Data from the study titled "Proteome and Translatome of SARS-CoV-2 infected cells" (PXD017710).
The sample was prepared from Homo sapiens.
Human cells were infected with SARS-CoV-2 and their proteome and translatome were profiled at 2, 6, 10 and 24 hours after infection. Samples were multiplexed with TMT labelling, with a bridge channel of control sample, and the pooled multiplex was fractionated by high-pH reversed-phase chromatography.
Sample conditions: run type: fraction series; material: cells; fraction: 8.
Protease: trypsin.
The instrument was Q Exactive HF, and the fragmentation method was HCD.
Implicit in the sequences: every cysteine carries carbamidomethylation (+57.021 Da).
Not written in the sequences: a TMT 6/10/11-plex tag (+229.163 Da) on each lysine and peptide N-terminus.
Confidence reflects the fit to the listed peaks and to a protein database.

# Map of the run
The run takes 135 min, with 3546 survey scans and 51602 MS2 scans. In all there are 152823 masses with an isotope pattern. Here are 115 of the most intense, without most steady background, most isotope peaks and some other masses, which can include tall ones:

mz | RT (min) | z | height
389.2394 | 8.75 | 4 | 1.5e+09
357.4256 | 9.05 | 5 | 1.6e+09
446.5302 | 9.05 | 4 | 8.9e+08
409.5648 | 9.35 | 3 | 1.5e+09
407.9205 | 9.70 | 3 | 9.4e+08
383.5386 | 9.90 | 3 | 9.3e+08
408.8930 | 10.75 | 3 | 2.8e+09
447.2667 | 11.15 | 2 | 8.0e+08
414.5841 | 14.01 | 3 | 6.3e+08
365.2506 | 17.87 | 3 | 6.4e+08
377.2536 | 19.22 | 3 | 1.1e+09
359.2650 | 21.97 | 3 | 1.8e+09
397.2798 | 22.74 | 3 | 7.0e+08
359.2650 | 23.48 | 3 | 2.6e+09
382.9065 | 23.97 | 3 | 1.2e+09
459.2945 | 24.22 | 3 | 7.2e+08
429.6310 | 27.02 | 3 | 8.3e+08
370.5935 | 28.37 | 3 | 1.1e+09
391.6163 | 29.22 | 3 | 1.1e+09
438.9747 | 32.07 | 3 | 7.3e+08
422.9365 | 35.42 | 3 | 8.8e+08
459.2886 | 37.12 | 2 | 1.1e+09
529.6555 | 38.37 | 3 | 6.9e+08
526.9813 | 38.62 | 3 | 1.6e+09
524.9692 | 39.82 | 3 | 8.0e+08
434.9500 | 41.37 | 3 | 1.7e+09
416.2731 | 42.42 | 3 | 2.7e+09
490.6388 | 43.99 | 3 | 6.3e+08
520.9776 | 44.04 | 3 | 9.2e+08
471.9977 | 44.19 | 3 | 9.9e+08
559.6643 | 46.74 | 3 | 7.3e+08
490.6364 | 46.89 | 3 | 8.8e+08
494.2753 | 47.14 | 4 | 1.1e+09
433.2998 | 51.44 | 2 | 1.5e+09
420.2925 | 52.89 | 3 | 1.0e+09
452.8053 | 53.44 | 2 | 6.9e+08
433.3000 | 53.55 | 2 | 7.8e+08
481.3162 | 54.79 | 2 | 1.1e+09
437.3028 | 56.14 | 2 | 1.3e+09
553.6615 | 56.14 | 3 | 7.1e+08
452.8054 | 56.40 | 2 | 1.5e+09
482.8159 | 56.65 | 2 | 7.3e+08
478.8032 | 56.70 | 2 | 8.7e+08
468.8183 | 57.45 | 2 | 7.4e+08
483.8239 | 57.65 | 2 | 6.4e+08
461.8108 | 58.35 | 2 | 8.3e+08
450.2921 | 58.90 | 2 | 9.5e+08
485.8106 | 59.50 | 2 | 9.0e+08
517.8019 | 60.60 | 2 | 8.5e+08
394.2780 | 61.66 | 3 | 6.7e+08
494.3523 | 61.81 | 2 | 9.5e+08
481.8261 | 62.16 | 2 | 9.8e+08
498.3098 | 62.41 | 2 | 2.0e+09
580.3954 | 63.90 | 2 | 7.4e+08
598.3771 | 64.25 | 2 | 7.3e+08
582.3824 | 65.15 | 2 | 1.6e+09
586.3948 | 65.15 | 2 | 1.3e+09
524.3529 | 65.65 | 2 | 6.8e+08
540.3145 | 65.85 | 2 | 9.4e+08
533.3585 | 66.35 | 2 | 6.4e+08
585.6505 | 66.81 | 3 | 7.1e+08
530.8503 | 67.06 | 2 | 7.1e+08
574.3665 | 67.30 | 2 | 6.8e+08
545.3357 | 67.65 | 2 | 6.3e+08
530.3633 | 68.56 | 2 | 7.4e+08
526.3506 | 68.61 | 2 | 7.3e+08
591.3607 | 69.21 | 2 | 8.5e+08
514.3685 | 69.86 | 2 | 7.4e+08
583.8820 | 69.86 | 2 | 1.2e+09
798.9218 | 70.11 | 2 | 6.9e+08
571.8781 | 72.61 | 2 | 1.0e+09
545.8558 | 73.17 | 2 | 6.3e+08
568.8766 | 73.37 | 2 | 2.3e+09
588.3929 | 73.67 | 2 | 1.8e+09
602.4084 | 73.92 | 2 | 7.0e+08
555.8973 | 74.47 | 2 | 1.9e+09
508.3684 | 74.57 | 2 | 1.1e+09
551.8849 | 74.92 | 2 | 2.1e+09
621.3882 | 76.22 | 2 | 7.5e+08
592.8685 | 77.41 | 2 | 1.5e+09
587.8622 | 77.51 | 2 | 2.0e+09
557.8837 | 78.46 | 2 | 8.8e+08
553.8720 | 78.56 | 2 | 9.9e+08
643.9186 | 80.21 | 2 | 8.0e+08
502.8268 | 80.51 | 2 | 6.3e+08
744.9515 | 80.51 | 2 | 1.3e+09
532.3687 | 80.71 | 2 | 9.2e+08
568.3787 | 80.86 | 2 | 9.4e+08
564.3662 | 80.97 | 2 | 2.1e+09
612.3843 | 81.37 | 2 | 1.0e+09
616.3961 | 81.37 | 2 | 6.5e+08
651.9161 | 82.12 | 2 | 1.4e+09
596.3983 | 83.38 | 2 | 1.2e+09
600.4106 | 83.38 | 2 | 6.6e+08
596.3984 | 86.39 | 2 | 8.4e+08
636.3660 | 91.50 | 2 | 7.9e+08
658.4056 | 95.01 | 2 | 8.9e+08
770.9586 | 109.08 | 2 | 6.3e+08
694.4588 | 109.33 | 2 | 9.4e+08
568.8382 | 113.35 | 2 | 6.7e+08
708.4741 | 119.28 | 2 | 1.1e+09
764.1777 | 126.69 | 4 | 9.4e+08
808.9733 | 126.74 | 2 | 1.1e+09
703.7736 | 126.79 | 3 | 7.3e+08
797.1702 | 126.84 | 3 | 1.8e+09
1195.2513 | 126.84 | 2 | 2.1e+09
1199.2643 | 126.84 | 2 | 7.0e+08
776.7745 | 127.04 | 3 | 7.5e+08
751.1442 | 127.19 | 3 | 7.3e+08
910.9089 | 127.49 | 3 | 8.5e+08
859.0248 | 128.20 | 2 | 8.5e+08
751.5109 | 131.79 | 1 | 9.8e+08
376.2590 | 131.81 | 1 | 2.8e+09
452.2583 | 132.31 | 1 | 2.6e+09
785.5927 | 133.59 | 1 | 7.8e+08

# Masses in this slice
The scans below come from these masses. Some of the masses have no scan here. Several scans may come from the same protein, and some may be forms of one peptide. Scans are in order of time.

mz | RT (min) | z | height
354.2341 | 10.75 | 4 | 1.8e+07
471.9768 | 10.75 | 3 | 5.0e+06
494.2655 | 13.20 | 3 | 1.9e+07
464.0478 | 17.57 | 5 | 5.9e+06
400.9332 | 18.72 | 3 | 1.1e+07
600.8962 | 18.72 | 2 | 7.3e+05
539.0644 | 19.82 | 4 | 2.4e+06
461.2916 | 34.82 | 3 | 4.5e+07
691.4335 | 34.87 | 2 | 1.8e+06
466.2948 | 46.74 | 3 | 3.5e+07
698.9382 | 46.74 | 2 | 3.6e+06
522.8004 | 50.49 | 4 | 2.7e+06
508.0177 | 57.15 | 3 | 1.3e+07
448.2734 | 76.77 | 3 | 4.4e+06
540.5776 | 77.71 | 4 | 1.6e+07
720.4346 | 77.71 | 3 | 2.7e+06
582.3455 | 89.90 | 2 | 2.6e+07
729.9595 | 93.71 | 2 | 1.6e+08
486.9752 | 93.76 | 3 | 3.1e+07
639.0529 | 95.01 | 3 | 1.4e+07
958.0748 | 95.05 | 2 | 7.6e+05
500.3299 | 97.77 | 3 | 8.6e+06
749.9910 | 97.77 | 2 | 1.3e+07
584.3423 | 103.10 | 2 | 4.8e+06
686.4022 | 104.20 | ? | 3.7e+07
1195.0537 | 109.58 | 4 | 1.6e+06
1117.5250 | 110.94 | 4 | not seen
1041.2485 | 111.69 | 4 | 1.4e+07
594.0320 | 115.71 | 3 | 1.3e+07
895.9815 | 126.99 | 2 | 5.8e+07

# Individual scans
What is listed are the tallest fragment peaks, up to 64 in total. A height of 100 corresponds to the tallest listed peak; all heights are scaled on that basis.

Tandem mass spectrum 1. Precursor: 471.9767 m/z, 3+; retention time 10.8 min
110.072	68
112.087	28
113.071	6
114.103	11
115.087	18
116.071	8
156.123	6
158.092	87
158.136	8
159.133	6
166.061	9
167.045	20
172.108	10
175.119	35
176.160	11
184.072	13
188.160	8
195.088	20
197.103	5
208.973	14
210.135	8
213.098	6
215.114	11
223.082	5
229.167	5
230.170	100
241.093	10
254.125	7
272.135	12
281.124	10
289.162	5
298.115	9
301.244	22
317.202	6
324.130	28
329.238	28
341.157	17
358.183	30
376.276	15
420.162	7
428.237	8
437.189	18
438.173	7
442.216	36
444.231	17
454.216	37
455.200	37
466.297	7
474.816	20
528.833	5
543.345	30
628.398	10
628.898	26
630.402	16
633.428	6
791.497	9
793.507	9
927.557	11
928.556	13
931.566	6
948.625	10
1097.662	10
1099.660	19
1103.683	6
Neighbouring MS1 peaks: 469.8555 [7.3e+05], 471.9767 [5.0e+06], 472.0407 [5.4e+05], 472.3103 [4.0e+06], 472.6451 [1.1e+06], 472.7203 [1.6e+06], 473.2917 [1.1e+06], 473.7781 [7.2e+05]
Fragment annotation:
110.072	immonium H
230.170	whole tag
301.244	a1
329.238	b1
376.276	y1
466.297	b2
474.816	y5(2+)
543.345	y6(2+)
948.625	y5
Peptide call: VHGTGKK
Reliability: 85%
Alternatives: something else (15%)
Protein: Vesicular integral-membrane protein VIP36 (LMAN2, Q12907)

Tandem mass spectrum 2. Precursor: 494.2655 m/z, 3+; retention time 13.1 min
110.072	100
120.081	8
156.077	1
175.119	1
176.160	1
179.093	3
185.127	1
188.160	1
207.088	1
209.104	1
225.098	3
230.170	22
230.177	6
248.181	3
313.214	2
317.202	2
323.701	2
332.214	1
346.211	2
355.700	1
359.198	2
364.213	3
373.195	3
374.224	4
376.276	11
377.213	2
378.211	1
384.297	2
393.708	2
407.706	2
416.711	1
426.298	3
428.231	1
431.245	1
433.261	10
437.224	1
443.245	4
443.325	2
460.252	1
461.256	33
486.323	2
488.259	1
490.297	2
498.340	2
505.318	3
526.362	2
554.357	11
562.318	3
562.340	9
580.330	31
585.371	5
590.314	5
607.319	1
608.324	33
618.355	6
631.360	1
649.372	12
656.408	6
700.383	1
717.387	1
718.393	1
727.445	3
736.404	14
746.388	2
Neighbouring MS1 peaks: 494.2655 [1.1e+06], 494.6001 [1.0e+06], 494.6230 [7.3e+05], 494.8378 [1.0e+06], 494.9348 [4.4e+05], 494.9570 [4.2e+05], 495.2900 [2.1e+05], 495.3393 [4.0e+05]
Fragment annotation:
110.072	immonium H
120.081	immonium F
207.088	int. HS-18
225.098	int. HS
230.170	whole tag
317.202	b1
373.195	b5(2+)
374.224	b2
376.276	y1
407.706	b6-18(2+)
416.711	b6(2+)
428.231	y6-18(2+)
433.261	a3
443.245	b3-18
461.256	b3
488.259	p-18(3+)
505.318	y2
562.340	y3
580.330	a4
590.314	b4-18
608.324	b4
631.360	y4-18
649.372	y4
718.393	y5-18
736.404	y5
Peptide call: SGSFHSSGEK
Reliability: 99%
Alternatives: none found
Protein: Pre-B-cell leukemia transcription factor-interacting protein 1 (PBXIP1, Q96AQ6)

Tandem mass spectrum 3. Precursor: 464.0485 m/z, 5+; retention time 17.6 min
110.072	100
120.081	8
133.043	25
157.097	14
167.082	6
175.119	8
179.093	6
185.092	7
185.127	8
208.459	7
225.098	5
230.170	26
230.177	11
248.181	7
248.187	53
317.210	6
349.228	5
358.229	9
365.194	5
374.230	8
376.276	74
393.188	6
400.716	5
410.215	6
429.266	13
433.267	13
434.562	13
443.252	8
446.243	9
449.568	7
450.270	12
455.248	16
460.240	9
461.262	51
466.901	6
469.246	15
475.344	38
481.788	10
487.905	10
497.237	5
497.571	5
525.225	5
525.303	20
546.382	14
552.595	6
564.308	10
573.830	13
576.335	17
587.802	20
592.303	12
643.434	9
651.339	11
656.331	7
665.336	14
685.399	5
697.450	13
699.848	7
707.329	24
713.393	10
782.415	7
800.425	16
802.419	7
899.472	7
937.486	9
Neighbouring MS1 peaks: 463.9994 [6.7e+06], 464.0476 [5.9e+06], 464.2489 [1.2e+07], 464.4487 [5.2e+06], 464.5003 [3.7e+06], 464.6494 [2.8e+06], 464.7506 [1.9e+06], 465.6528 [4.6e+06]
Fragment annotation:
110.072	immonium H
120.081	immonium F
133.043	immonium C(cam)
157.097	int. PS-28
167.082	int. PS-18
185.092	int. PS
225.098	int. HS
230.170	whole tag
358.229	b1
376.276	y1
393.188	int. HPGT
400.716	b5(2+)
429.266	b2
460.240	b6-18(2+)
469.246	b6(2+)
475.344	y2
497.237	b11(3+)
497.571	b11(3+) 13C
546.382	y3
576.335	b3
587.802	b9-18(2+)
643.434	y4
656.331	b10-18(2+)
665.336	b10(2+)
685.399	a4
713.393	b4
782.415	b5-18
800.425	b5
802.419	y13(2+)
937.486	b6
Peptide call: QAFHSHPGTHCPSPAVK
Reliability: 99%
Alternatives: none found
Protein: GTPase Era, mitochondrial (ERAL1, O75616)

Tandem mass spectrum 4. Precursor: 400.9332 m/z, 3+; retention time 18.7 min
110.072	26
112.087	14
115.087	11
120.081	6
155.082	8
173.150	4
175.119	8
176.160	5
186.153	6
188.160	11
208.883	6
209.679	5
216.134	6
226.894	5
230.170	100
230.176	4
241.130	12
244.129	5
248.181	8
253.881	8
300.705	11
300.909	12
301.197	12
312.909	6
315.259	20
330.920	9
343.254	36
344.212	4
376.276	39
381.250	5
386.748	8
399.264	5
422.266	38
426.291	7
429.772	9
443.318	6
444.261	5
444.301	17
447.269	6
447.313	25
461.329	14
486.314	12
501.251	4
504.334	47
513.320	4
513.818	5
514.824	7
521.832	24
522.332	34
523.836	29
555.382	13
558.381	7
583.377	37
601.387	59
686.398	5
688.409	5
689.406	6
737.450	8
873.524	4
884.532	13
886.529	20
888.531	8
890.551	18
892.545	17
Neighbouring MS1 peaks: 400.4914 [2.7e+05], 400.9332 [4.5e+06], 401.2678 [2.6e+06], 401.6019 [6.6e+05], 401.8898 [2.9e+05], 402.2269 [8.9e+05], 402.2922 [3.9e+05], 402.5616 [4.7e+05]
Fragment annotation:
112.087	immonium R-17
230.170	whole tag
300.705	b3(2+)
301.197	y4(2+)
315.259	a1
343.254	b1
376.276	y1
426.291	b2-18
429.772	y6(2+)
444.301	b2
447.313	y2
504.334	y3
583.377	b3-17
601.387	y4
737.450	b5-17
Peptide call: ITRPGAK
Reliability: 99%
Alternatives: none found
Protein: DnaJ homolog subfamily B member 11 (DNAJB11, Q9UBS4)

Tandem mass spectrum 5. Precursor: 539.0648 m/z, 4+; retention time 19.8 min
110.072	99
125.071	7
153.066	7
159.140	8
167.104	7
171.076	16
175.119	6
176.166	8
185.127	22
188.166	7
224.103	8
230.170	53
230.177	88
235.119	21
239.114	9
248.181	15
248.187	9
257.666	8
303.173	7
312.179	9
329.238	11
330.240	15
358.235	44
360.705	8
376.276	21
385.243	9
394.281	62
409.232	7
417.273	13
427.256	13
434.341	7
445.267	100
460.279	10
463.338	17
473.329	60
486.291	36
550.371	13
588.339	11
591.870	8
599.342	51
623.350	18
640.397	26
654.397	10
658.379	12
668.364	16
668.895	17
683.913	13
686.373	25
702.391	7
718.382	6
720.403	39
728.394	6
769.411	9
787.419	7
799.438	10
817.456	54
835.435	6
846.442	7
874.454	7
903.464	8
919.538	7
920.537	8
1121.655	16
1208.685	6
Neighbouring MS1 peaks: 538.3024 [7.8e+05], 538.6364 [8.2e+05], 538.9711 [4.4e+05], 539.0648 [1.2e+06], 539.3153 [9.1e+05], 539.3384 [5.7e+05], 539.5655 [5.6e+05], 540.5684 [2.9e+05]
Fragment annotation: nothing assigned
Peptide call: not identified

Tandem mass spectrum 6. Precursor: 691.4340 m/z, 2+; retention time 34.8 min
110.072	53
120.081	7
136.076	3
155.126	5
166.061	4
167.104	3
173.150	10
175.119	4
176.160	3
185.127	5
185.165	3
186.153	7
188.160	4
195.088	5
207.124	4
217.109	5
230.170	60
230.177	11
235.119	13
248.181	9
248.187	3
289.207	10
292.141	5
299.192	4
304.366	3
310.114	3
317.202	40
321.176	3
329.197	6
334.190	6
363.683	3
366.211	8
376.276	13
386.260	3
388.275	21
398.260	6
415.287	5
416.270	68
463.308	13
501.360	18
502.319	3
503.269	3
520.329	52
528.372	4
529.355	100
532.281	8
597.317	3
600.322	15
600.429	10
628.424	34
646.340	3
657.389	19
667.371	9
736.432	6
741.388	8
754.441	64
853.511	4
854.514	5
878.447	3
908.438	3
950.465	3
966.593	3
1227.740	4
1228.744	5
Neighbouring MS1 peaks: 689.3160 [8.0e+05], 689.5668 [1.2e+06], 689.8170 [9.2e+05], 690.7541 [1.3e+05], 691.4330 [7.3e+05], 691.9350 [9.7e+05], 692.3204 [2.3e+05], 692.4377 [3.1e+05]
Fragment annotation:
110.072	immonium H
195.088	int. HG
207.124	int. PH-28
230.170	whole tag
235.119	int. PH
289.207	a1
292.141	int. PHG
317.202	b1
329.197	y4(2+)
334.190	int. VPH
376.276	y1
388.275	a2
398.260	b2-18
416.270	b2
463.308	y2
501.360	a3
502.319	y3-18
520.329	y3
529.355	b3
600.429	a4
628.424	b4
657.389	y4
736.432	y5-18
754.441	y5
853.511	y6
966.593	y7
Peptide call: SVLVPHGSK
Reliability: 99%
Alternatives: none found
Protein: 1,4-alpha-glucan-branching enzyme (GBE1, Q04446)

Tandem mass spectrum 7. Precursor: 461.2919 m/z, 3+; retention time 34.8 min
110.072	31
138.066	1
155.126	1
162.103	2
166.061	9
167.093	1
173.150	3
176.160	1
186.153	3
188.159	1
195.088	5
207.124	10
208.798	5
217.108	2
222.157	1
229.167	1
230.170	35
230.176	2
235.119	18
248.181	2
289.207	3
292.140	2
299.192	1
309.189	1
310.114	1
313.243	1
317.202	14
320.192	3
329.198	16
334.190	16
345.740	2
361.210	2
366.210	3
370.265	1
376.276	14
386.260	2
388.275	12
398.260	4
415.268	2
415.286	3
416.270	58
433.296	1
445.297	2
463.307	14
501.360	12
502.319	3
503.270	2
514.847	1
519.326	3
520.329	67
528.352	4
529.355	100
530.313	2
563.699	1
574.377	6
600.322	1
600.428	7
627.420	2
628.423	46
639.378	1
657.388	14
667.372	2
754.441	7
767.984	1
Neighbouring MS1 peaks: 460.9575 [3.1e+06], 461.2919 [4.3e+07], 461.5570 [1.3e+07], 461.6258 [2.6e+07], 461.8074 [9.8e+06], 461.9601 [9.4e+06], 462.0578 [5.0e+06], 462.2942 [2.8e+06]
Same neutral mass as scan 6, at another charge and at about the same time. Shared peaks include scan 6's b3, b4, y1, y2, y3, y4, y4(2+) and y5.
Fragment annotation:
110.072	immonium H
167.093	int. HG-28
195.088	int. HG
207.124	int. PH-28
230.170	whole tag
235.119	int. PH
289.207	a1
292.140	int. PHG
317.202	b1
320.192	y4-18(2+)
329.198	y4(2+)
334.190	int. VPH
376.276	y1
388.275	a2
398.260	b2-18
416.270	b2
445.297	y2-18
463.307	y2
501.360	a3
502.319	y3-18
520.329	y3
529.355	b3
600.428	a4
628.423	b4
639.378	y4-18
657.388	y4
754.441	y5
Peptide call: SVLVPHGSK
Reliability: 99%
Alternatives: none found
Protein: 1,4-alpha-glucan-branching enzyme (GBE1, Q04446)

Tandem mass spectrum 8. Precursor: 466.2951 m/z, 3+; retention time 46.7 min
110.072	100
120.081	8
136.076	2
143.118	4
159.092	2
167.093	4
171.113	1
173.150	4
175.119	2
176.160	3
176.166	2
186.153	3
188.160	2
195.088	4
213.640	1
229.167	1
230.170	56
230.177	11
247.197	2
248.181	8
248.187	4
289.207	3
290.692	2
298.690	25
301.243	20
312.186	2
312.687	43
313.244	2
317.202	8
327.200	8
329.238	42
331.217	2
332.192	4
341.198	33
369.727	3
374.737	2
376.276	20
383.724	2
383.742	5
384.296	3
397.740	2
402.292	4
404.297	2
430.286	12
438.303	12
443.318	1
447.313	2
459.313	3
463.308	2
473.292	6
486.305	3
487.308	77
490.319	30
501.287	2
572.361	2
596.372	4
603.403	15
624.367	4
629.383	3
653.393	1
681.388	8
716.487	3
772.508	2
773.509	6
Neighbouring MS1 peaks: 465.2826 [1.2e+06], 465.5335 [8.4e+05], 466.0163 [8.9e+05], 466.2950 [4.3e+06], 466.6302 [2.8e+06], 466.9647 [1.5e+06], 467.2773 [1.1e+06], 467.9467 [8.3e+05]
Fragment annotation:
110.072	immonium H
143.118	int. LG-28
167.093	int. GH-28
171.113	int. LG
195.088	int. GH
230.170	whole tag
289.207	a1
312.687	b4(2+)
317.202	b1
332.192	b5-18(2+)
341.198	b5(2+)
376.276	y1
397.740	b6(2+)
402.292	a2
430.286	b2
459.313	a3
473.292	y2-17
487.308	b3
490.319	y2
596.372	a4
603.403	y3
624.367	b4
653.393	a5
681.388	b5
716.487	y4
773.509	y5
Peptide call: SLGHGLINK
Reliability: 99%
Alternatives: none found
Protein: WD repeat-containing protein 36 (WDR36, Q8NI36)

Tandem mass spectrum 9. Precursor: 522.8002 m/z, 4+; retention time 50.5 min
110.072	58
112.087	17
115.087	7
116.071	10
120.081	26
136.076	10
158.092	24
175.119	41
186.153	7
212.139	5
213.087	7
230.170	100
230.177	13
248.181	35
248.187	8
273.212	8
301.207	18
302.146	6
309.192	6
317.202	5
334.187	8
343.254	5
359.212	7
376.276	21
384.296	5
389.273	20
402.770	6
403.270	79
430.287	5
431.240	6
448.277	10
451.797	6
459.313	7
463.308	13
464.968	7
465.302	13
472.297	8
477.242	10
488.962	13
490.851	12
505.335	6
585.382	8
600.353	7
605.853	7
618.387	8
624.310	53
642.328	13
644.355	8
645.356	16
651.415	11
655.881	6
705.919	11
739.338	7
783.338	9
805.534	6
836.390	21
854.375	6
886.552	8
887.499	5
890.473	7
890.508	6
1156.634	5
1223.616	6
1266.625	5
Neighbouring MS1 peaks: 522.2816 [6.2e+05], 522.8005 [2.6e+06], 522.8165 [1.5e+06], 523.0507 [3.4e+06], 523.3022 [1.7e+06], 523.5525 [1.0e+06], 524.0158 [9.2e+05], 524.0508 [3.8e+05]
Fragment annotation:
112.087	immonium R-17
120.081	immonium F
158.092	y1-17
175.119	y1
230.170	whole tag
273.212	a1
301.207	b1
302.146	y3-17
403.270	b3(2+)
448.277	b2
451.797	b4(2+)
477.242	y5
488.962	b9(3+)
618.387	b7-17(2+)
624.310	y6
642.328	y12(2+)
739.338	y7
805.534	b3
836.390	y8
1266.625	y12-17
Peptide call: AFKPPPRPDFGTSGR
Reliability: 99%
Alternatives: none found
Protein: Protein argonaute-2 (AGO2, Q9UKV8)

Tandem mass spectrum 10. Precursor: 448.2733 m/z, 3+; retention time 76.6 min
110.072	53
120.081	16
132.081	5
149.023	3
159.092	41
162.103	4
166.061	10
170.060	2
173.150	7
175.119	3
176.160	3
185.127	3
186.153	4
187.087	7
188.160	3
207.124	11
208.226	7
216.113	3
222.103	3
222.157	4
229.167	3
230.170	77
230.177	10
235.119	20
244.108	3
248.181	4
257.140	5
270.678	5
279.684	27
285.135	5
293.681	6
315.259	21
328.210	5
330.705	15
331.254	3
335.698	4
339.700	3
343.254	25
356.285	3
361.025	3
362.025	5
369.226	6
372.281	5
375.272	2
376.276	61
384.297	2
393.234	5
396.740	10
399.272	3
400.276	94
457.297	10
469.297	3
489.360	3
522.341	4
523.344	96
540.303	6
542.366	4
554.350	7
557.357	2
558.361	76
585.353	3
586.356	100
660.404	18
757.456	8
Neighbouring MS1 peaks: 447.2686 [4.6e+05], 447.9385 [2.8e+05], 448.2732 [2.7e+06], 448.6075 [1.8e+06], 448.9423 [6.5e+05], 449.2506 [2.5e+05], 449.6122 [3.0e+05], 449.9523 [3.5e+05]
Fragment annotation:
110.072	immonium H
120.081	immonium F
159.092	immonium W
207.124	int. PH-28
216.113	int. GW-28
230.170	whole tag
235.119	int. PH
244.108	int. GW
257.140	int. HF-28
285.135	int. HF
315.259	a1
330.705	y3(2+)
343.254	b1
372.281	a2
376.276	y1
400.276	b2
523.344	y2
558.361	a3
586.356	b3
660.404	y3
757.456	y4
Peptide call: IGWPHFK
Reliability: 99%
Alternatives: none found
Protein: GTPase Era, mitochondrial (ERAL1, O75616)

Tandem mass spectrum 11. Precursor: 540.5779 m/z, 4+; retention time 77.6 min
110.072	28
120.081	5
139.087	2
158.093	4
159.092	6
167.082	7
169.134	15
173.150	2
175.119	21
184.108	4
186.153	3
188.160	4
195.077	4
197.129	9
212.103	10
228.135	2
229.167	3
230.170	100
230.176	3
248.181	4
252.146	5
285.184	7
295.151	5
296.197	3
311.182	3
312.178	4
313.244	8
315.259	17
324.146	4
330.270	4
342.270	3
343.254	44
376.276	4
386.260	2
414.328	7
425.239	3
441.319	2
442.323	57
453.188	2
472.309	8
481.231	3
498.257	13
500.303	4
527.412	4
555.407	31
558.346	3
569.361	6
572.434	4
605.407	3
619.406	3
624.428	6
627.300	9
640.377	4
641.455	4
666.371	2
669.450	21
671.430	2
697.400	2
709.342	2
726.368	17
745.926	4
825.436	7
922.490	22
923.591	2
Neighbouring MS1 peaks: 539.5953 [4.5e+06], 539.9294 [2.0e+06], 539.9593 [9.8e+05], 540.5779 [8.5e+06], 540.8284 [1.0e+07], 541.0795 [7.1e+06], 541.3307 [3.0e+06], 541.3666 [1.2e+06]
Fragment annotation:
110.072	immonium H
158.093	y1-17
159.092	immonium W
169.134	int. PV-28
175.119	y1
184.108	int. NP-28
197.129	int. PV
212.103	int. NP
228.135	int. LN
230.170	whole tag
295.151	y2-17
296.197	int. PVV
312.178	y2
315.259	a1
324.146	int. WH
343.254	b1
414.328	a2
425.239	int. PVVE
442.323	b2
453.188	int. EWH
472.309	int. NK
481.231	y3-17
498.257	y3
527.412	a3
555.407	b3
569.361	int. PNK
619.406	b7(2+)
627.300	y4
640.377	y8(2+)
641.455	a4
669.450	b4
697.400	y9(2+)
709.342	y5-17
726.368	y5
745.926	y10(2+)
825.436	y6
922.490	y7
Peptide call: IVLNPNKPVVEWHR
Reliability: 99%
Alternatives: none found
Protein: ADP-dependent glucokinase (ADPGK, Q9BRR6)

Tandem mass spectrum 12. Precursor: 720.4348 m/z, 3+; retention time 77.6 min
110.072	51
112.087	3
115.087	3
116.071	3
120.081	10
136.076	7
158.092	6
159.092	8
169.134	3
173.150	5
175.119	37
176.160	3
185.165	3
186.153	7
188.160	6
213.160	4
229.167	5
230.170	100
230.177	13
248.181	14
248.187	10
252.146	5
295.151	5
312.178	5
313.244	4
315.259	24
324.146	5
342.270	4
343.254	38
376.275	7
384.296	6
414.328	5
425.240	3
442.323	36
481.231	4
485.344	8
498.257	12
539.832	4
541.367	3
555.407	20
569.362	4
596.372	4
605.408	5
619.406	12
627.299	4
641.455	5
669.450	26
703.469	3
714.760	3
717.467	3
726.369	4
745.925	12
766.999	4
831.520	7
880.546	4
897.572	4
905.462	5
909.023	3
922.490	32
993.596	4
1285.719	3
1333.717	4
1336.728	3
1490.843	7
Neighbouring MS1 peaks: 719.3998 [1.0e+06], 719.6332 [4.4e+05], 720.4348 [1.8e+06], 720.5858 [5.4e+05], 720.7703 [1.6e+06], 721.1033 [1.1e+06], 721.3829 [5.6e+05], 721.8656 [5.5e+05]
The same neutral mass as scan 11, in a different charge state and at about the same time. Shared peaks include scan 11's b7(2+), y1, y2, y3, y4, y5, y7 and y10(2+).
Fragment annotation:
110.072	immonium H
112.087	immonium R-17
158.092	y1-17
159.092	immonium W
175.119	y1
185.165	int. VL-28
213.160	int. VL
230.170	whole tag
295.151	y2-17
312.178	y2
315.259	a1
324.146	int. WH
343.254	b1
414.328	a2
425.240	int. PVVE
442.323	b2
481.231	y3-17
498.257	y3
555.407	b3
569.362	int. PNK
619.406	b7(2+)
627.299	y4
641.455	a4
669.450	b4
714.760	p-17(3+)
717.467	b9(2+)
726.369	y5
745.925	y10(2+)
766.999	b10(2+)
831.520	b11(2+)
880.546	b6
905.462	y7-17
909.023	y13(2+)
922.490	y7
1490.843	y10
Peptide call: IVLNPNKPVVEWHR
Reliability: 99%
Alternatives: none found
Protein: ADP-dependent glucokinase (ADPGK, Q9BRR6)

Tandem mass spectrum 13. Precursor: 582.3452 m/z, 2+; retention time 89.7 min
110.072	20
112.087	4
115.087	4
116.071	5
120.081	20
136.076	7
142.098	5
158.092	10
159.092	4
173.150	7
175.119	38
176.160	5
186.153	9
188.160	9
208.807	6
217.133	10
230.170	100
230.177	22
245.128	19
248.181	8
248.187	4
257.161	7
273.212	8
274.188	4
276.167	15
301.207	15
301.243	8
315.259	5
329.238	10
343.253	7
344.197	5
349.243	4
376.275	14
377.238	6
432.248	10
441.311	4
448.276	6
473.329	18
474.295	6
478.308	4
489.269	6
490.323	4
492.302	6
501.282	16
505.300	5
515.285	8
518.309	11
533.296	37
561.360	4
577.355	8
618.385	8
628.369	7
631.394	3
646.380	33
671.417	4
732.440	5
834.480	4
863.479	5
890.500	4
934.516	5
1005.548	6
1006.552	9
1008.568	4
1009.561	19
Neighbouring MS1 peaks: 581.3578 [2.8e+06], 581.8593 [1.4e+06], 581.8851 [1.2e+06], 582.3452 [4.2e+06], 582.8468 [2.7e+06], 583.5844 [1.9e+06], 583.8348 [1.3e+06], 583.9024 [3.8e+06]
Fragment annotation:
112.087	immonium R-17
120.081	immonium F
158.092	y1-17
175.119	y1
230.170	whole tag
257.161	y2-17
273.212	a1
274.188	y2
301.207	b1
344.197	int. PFV
432.248	b2
501.282	y4-17
505.300	a3
515.285	b3-18
518.309	y4
533.296	b3
618.385	a4
628.369	b4-18
631.394	y5
646.380	b4
732.440	y6
863.479	y7
890.500	b6
Peptide call: AMTIPFVR
Reliability: 99%
Alternatives: none found
Protein: Trifunctional enzyme subunit alpha, mitochondrial (HADHA, P40939)

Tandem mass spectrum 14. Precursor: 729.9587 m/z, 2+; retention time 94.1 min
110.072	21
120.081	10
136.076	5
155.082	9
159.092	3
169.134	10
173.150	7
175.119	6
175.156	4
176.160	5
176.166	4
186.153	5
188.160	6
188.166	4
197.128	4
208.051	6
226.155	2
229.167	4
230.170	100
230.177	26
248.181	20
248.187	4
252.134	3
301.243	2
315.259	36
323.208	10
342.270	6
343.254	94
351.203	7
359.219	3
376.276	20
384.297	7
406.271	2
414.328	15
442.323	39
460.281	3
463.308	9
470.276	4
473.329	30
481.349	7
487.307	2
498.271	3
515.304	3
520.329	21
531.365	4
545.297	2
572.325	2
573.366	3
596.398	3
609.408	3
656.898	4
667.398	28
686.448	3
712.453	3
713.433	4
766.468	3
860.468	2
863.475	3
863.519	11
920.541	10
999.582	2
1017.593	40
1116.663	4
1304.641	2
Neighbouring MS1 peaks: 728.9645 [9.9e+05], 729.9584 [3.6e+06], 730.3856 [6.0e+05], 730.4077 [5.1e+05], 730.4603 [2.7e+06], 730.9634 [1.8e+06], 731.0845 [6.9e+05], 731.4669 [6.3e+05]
Fragment annotation:
120.081	immonium F
155.082	int. PG
169.134	int. VP-28
197.128	int. VP
230.170	whole tag
252.134	int. PGP
315.259	a1
343.254	b1
351.203	int. VPGP
376.276	y1
414.328	a2
442.323	b2
463.308	y2
498.271	int. PGPVF
520.329	y3
596.398	b4
667.398	y4
766.468	y5
863.519	y6
920.541	y7
999.582	y8-18
1017.593	y8
1116.663	y9
Peptide call: LVPGPVFGSK
Reliability: 99%
Alternatives: none found
Protein: Vesicular integral-membrane protein VIP36 (LMAN2, Q12907)

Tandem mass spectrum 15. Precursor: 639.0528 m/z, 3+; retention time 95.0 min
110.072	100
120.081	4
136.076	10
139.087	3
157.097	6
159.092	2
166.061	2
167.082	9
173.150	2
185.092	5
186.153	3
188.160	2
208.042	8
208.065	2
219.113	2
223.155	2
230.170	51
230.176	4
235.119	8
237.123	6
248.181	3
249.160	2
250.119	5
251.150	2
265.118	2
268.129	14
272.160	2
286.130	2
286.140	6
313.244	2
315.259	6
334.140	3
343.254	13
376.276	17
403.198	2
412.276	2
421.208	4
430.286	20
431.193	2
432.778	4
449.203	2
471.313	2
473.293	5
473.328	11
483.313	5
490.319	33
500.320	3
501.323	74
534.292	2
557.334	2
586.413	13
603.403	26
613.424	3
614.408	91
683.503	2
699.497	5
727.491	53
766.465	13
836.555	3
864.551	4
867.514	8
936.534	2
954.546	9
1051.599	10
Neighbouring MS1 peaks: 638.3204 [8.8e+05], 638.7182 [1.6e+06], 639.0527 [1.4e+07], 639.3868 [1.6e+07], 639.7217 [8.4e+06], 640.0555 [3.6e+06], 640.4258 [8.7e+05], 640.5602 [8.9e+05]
Fragment annotation:
110.072	immonium H
136.076	immonium Y
157.097	int. PS-28
167.082	int. PS-18
185.092	int. PS
223.155	int. LH-28
230.170	whole tag
235.119	int. HP
237.123	int. TY-28
251.150	int. LH
265.118	int. TY
268.129	int. PST-18
272.160	int. SAI
286.140	int. PST
315.259	a1
343.254	b1
376.276	y1
412.276	b2-18
430.286	b2
432.778	b6(2+)
449.203	int. PSTY
473.293	y2-17
473.328	a3
483.313	b3-18
490.319	y2
501.323	b3
586.413	a4
603.403	y3
614.408	b4
699.497	a5
727.491	b5
766.465	y4
836.555	a6
864.551	b6
867.514	y5
936.534	y6-18
954.546	y6
1051.599	y7
Peptide call: ISAILHPSTYLNK
Reliability: 99%
Alternatives: none found
Protein: WD repeat-containing protein 36 (WDR36, Q8NI36)

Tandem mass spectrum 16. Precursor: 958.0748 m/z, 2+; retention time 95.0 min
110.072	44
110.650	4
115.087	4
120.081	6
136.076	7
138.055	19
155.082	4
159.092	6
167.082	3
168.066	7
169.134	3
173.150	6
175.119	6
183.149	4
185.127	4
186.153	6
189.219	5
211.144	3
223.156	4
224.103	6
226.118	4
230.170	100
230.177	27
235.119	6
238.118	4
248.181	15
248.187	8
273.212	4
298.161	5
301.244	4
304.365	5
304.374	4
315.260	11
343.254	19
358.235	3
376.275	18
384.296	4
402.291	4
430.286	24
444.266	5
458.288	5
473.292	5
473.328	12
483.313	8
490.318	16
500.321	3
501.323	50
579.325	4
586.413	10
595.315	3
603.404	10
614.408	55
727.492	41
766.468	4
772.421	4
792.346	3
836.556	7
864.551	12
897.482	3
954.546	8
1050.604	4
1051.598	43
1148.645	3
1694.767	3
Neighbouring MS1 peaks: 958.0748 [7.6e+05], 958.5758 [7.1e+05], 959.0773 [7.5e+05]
Same neutral mass as scan 15, in a different charge state and at about the same time. Shared peaks include that scan's b5, b6, y1, y2, y3, y4, y6 and y7.
Fragment annotation:
110.072	immonium H
136.076	immonium Y
185.127	int. AI
230.170	whole tag
235.119	int. HP
315.260	a1
343.254	b1
376.275	y1
402.291	a2
430.286	b2
473.292	y2-17
473.328	a3
483.313	b3-18
490.318	y2
501.323	b3
586.413	a4
603.404	y3
614.408	b4
727.492	b5
766.468	y4
836.556	a6
864.551	b6
954.546	y6
1051.598	y7
Peptide call: ISAILHPSTYLNK
Reliability: 99%
Alternatives: none found
Protein: WD repeat-containing protein 36 (WDR36, Q8NI36)

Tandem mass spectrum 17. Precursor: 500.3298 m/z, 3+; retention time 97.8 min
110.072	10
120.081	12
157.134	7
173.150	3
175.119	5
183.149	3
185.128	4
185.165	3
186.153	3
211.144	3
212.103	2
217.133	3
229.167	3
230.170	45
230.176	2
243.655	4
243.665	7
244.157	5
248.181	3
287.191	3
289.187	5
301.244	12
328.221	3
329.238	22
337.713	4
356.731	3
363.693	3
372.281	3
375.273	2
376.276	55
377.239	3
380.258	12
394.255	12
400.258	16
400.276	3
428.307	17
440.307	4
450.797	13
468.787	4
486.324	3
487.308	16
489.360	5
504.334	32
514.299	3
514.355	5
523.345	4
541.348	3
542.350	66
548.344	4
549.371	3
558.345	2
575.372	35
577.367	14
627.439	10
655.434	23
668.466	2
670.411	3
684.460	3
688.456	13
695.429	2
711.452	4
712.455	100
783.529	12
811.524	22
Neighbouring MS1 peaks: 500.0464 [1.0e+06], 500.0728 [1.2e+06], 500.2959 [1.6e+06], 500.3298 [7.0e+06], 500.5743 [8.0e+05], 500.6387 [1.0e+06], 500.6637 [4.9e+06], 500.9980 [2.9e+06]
Fragment annotation:
157.134	int. LA-28
185.128	int. LA
230.170	whole tag
244.157	y2-17(2+)
301.244	a1
329.238	b1
376.276	y1
428.307	b2
486.324	y2-18
487.308	y2-17
504.334	y2
514.355	a3
542.350	b3
558.345	y3-17
575.372	y3
577.367	y9-17(2+)
627.439	a4
655.434	b4
684.460	a5
688.456	y4
695.429	b5-17
712.455	b5
783.529	a6
811.524	b6
Peptide call: VVNLGVLAQK
Reliability: 99%
Alternatives: none found
Protein: WD repeat-containing protein 36 (WDR36, Q8NI36)

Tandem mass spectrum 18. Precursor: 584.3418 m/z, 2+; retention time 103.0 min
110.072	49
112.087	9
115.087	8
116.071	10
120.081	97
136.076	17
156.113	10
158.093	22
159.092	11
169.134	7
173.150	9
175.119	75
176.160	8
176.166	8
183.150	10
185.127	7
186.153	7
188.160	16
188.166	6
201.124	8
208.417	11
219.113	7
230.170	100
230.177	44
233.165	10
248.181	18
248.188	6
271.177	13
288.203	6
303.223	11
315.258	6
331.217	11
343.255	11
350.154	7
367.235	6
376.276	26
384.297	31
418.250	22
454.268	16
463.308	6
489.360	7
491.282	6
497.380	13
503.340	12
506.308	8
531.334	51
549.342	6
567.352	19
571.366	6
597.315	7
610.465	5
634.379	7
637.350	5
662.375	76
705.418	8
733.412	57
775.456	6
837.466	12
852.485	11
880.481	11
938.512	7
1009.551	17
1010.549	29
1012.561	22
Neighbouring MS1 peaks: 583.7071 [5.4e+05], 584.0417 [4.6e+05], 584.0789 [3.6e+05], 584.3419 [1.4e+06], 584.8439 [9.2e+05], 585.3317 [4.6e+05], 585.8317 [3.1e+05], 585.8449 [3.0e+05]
Fragment annotation:
112.087	immonium R-17
120.081	immonium F
158.093	y1-17
175.119	y1
201.124	int. SL
219.113	int. AF
230.170	whole tag
271.177	y2-17
288.203	y2
303.223	a1
331.217	b1
350.154	int. MAF
418.250	b2
503.340	a3
506.308	y4
531.334	b3
634.379	a4
637.350	y5
662.375	b4
705.418	a5
733.412	b5
837.466	y7
852.485	a6
880.481	b6
Peptide call: TSLMAFLR
Reliability: 99%
Alternatives: none found
Protein: Breast carcinoma-amplified sequence 1 (BCAS1, O75363)

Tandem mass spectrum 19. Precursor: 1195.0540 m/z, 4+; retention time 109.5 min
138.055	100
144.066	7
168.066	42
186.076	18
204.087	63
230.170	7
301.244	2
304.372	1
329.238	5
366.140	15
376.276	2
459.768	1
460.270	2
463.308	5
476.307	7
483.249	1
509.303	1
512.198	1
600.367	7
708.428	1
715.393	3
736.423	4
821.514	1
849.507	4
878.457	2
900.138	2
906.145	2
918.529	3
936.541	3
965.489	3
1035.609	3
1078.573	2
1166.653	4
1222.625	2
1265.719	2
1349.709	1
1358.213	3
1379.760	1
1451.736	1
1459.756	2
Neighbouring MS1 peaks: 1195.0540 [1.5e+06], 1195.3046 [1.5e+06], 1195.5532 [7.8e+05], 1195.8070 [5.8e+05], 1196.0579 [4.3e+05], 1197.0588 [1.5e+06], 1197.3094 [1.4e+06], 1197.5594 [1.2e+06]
Fragment annotation:
138.055	HexNAc fragment
144.066	HexNAc fragment
168.066	HexNAc-2H2O
186.076	HexNAc-H2O
204.087	HexNAc
230.170	whole tag
301.244	a1
329.238	b1
366.140	HexHexNAc
376.276	y1
463.308	y2
476.307	b2
483.249	y6(2+)
512.198	HexHexNAcFuc
600.367	y3
708.428	a4
715.393	y4
736.423	b4
821.514	a5
849.507	b5
878.457	y5
918.529	b6-18
936.541	b6
965.489	y6
1035.609	b7
1078.573	y7
1166.653	b8
1222.625	y9
1265.719	b9
1358.213	Y0(2+)
1379.760	b10
1459.756	Y1(2+)
Peptide call: VFPYISVMVNNGSLSYDHSK plus an N-glycan near 2061 Da; its composition is open, taking the precursor as the M+1 isotope peak
Reliability: 90%
Alternatives: none found
Protein: Vesicular integral-membrane protein VIP36 (LMAN2, Q12907)

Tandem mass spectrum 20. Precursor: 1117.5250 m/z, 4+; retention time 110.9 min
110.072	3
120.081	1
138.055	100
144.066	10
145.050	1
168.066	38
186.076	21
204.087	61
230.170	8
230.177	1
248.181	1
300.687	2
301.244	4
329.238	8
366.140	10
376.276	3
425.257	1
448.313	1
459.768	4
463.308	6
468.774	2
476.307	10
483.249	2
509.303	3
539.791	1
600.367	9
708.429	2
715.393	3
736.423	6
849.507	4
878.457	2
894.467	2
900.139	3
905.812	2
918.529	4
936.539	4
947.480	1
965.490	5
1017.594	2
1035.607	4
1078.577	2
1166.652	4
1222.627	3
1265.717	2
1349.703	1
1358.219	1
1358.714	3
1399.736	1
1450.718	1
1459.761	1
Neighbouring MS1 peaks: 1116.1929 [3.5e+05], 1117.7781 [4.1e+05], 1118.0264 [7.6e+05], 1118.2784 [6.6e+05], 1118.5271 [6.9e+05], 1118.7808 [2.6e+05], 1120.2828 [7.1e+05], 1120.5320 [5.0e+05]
Fragment annotation:
110.072	immonium H
120.081	immonium F
138.055	HexNAc fragment
144.066	HexNAc fragment
168.066	HexNAc-2H2O
186.076	HexNAc-H2O
204.087	HexNAc
230.170	whole tag
300.687	y3(2+)
301.244	a1
329.238	b1
366.140	HexHexNAc
376.276	y1
448.313	a2
463.308	y2
476.307	b2
483.249	y6(2+)
539.791	y7(2+)
600.367	y3
708.429	a4
715.393	y4
736.423	b4
849.507	b5
878.457	y5
905.812	Y0(3+)
918.529	b6-18
936.539	b6
947.480	y6-18
965.490	y6
1017.594	b7-18
1035.607	b7
1078.577	y7
1166.652	b8
1222.627	y9
1265.717	b9
1358.219	Y0(2+)
1358.714	Y0(2+) 13C
1450.718	y11
1459.761	Y1(2+)
Peptide call: VFPYISVMVNNGSLSYDHSK with an N-glycan of about 1752 Da, composition not settled
Reliability: 90%
Alternatives: none found
Protein: Vesicular integral-membrane protein VIP36 (LMAN2, Q12907)

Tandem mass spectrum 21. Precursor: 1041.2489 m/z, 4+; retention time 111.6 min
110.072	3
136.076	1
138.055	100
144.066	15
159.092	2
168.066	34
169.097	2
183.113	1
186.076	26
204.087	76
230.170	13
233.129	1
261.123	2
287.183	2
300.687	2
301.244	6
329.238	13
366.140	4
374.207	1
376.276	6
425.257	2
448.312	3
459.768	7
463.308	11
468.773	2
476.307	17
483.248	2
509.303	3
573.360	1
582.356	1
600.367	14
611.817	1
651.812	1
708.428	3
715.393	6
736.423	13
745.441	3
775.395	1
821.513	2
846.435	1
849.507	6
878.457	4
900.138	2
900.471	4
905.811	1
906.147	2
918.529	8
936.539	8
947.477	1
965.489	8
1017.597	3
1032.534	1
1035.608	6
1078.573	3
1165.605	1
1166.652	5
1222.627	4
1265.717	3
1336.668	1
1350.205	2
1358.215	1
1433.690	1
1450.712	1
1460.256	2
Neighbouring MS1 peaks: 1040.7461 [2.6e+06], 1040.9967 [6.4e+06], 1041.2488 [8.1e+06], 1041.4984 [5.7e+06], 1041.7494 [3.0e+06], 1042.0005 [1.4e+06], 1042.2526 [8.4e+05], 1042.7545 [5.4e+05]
Fragment annotation: nothing assigned
Peptide call: no reliable match

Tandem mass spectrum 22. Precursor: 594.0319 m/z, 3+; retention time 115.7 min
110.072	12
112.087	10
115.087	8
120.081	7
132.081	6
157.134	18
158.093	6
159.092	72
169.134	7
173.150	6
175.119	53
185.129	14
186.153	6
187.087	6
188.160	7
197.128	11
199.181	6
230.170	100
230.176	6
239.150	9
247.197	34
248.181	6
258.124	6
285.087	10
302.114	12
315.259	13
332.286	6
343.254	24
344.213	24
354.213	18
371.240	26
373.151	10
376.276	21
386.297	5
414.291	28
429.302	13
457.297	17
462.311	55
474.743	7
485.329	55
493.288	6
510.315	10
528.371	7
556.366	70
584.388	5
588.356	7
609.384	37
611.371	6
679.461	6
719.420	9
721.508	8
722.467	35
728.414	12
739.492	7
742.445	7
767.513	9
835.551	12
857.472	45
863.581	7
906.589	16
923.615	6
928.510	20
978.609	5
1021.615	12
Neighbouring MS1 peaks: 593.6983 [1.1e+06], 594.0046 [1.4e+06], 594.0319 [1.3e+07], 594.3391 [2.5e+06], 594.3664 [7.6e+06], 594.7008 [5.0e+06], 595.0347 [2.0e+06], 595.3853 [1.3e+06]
Fragment annotation:
112.087	immonium R-17
157.134	int. AL-28
158.093	y1-17
159.092	immonium W
169.134	int. PV-28
175.119	y1
185.129	int. AL
197.128	int. PV
230.170	whole tag
258.124	int. AW
302.114	int. WD
315.259	a1
343.254	b1
354.213	y3-17
371.240	y3
373.151	int. AWD
386.297	a2
414.291	b2
462.311	y8(2+)
485.329	b3
510.315	y4-17
528.371	a4
556.366	b4
588.356	p-17(3+)
609.384	y5-17
719.420	y13(2+)
722.467	y6-17
739.492	y6
742.445	b5
835.551	y7-17
857.472	b6
906.589	y8-17
923.615	y8
928.510	b7
1021.615	y9-17
Peptide call: LAAAWDALIVRPVR
Reliability: 99%
Alternatives: none found
Protein: ADP-dependent glucokinase (ADPGK, Q9BRR6)

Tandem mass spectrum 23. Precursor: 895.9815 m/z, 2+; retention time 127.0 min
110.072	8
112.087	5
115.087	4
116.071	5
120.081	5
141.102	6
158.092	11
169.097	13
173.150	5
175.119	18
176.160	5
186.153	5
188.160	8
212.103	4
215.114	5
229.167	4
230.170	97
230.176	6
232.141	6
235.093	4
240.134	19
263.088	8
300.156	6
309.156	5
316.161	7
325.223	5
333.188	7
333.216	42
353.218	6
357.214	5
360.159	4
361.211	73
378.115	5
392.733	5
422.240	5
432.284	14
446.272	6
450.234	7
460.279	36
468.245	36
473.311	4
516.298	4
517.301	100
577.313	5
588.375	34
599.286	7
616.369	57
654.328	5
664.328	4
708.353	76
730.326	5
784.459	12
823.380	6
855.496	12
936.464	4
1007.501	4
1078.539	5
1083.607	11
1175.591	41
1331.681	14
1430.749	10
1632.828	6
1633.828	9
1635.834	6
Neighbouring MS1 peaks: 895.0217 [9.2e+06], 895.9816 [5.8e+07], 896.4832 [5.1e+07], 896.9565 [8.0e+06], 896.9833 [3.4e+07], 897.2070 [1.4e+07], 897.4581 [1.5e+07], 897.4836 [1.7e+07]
Fragment annotation:
112.087	immonium R-17
141.102	int. PA-28
158.092	y1-17
169.097	int. PA
175.119	y1
215.114	y2-17
230.170	whole tag
232.141	y2
235.093	int. MM-28
240.134	int. PAA
263.088	int. MM
300.156	int. ALD
316.161	y3-17
333.188	y3
333.216	a1
353.218	int. VGVP
360.159	int. LDM
361.211	b1
378.115	int. DMM
432.284	a2
446.272	y4
460.279	b2
468.245	int. PAALD
517.301	b3
577.313	y5
588.375	a4
599.286	int. PAALDM
616.369	b4
708.353	y6
784.459	b6
823.380	y7
855.496	b7
936.464	y8
1007.501	y9
1078.539	y10
1083.607	b9
1175.591	y11
1331.681	y13
1430.749	y14
Peptide call: MVGVPAALDMMLTGR
Reliability: 99%
Alternatives: none found
Protein: Trifunctional enzyme subunit alpha, mitochondrial (HADHA, P40939)

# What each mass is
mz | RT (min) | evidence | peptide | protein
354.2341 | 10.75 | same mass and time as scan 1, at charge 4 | VHGTGKK | LMAN2
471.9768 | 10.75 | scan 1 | VHGTGKK | LMAN2
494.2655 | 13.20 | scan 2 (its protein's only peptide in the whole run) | SGSFHSSGEK | PBXIP1 (rests on one peptide)
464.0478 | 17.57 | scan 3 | QAFHSHPGTHCPSPAVK | ERAL1
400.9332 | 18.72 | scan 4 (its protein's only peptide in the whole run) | ITRPGAK | DNAJB11 (rests on one peptide)
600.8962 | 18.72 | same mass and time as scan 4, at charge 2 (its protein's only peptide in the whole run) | ITRPGAK | DNAJB11 (rests on one peptide)
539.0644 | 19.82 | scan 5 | no label | -
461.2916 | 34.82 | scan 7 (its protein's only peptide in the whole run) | SVLVPHGSK | GBE1 (rests on one peptide)
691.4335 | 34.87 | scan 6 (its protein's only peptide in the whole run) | SVLVPHGSK | GBE1 (rests on one peptide)
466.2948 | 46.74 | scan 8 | SLGHGLINK | WDR36
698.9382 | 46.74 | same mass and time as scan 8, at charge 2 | SLGHGLINK | WDR36
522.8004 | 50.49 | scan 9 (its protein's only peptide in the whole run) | AFKPPPRPDFGTSGR | AGO2 (rests on one peptide)
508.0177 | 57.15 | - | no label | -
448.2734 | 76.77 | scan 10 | IGWPHFK | ERAL1
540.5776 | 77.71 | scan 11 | IVLNPNKPVVEWHR | ADPGK
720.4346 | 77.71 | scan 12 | IVLNPNKPVVEWHR | ADPGK
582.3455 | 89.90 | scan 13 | AMTIPFVR | HADHA
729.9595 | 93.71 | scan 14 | LVPGPVFGSK | LMAN2
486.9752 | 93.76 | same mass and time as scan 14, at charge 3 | LVPGPVFGSK | LMAN2
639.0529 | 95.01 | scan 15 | ISAILHPSTYLNK | WDR36
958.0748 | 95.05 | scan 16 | ISAILHPSTYLNK | WDR36
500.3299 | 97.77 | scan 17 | VVNLGVLAQK | WDR36
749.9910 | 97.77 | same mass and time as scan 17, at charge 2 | VVNLGVLAQK | WDR36
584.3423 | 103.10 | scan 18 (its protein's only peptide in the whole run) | TSLMAFLR | BCAS1 (rests on one peptide)
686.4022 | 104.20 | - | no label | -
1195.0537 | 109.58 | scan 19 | VFPYISVMVNNGSLSYDHSK, glycosylated (about 2061 Da of glycan, composition uncertain), taking the precursor as the M+1 isotope peak | LMAN2
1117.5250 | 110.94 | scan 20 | VFPYISVMVNNGSLSYDHSK with an N-glycan of about 1752 Da, composition not settled | LMAN2
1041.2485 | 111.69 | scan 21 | no label | -
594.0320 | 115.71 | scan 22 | LAAAWDALIVRPVR | ADPGK
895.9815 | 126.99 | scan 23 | MVGVPAALDMMLTGR | HADHA

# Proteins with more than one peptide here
- Scans 1, 14, 19 and 20: 3 peptides of Vesicular integral-membrane protein VIP36 (LMAN2, Q12907). These scans cover residues 120-126, 142-151 and 173-192 of its 356 residues.
- Scans 3 and 10: 2 peptides of GTPase Era, mitochondrial (ERAL1, O75616). These scans cover residues 268-284 and 297-303 of its 437 residues.
- Scans 8, 15, 16 and 17: 3 peptides of WD repeat-containing protein 36 (WDR36, Q8NI36). These scans cover residues 151-163, 361-369 and 759-768 of its 895 residues.
- Scans 11, 12 and 22: 2 peptides of ADP-dependent glucokinase (ADPGK, Q9BRR6). These scans cover residues 57-70 and 444-457 of its 497 residues.
- Scans 13 and 23: 2 peptides of Trifunctional enzyme subunit alpha, mitochondrial (HADHA, P40939). These scans cover residues 191-205 and 272-279 of its 763 residues.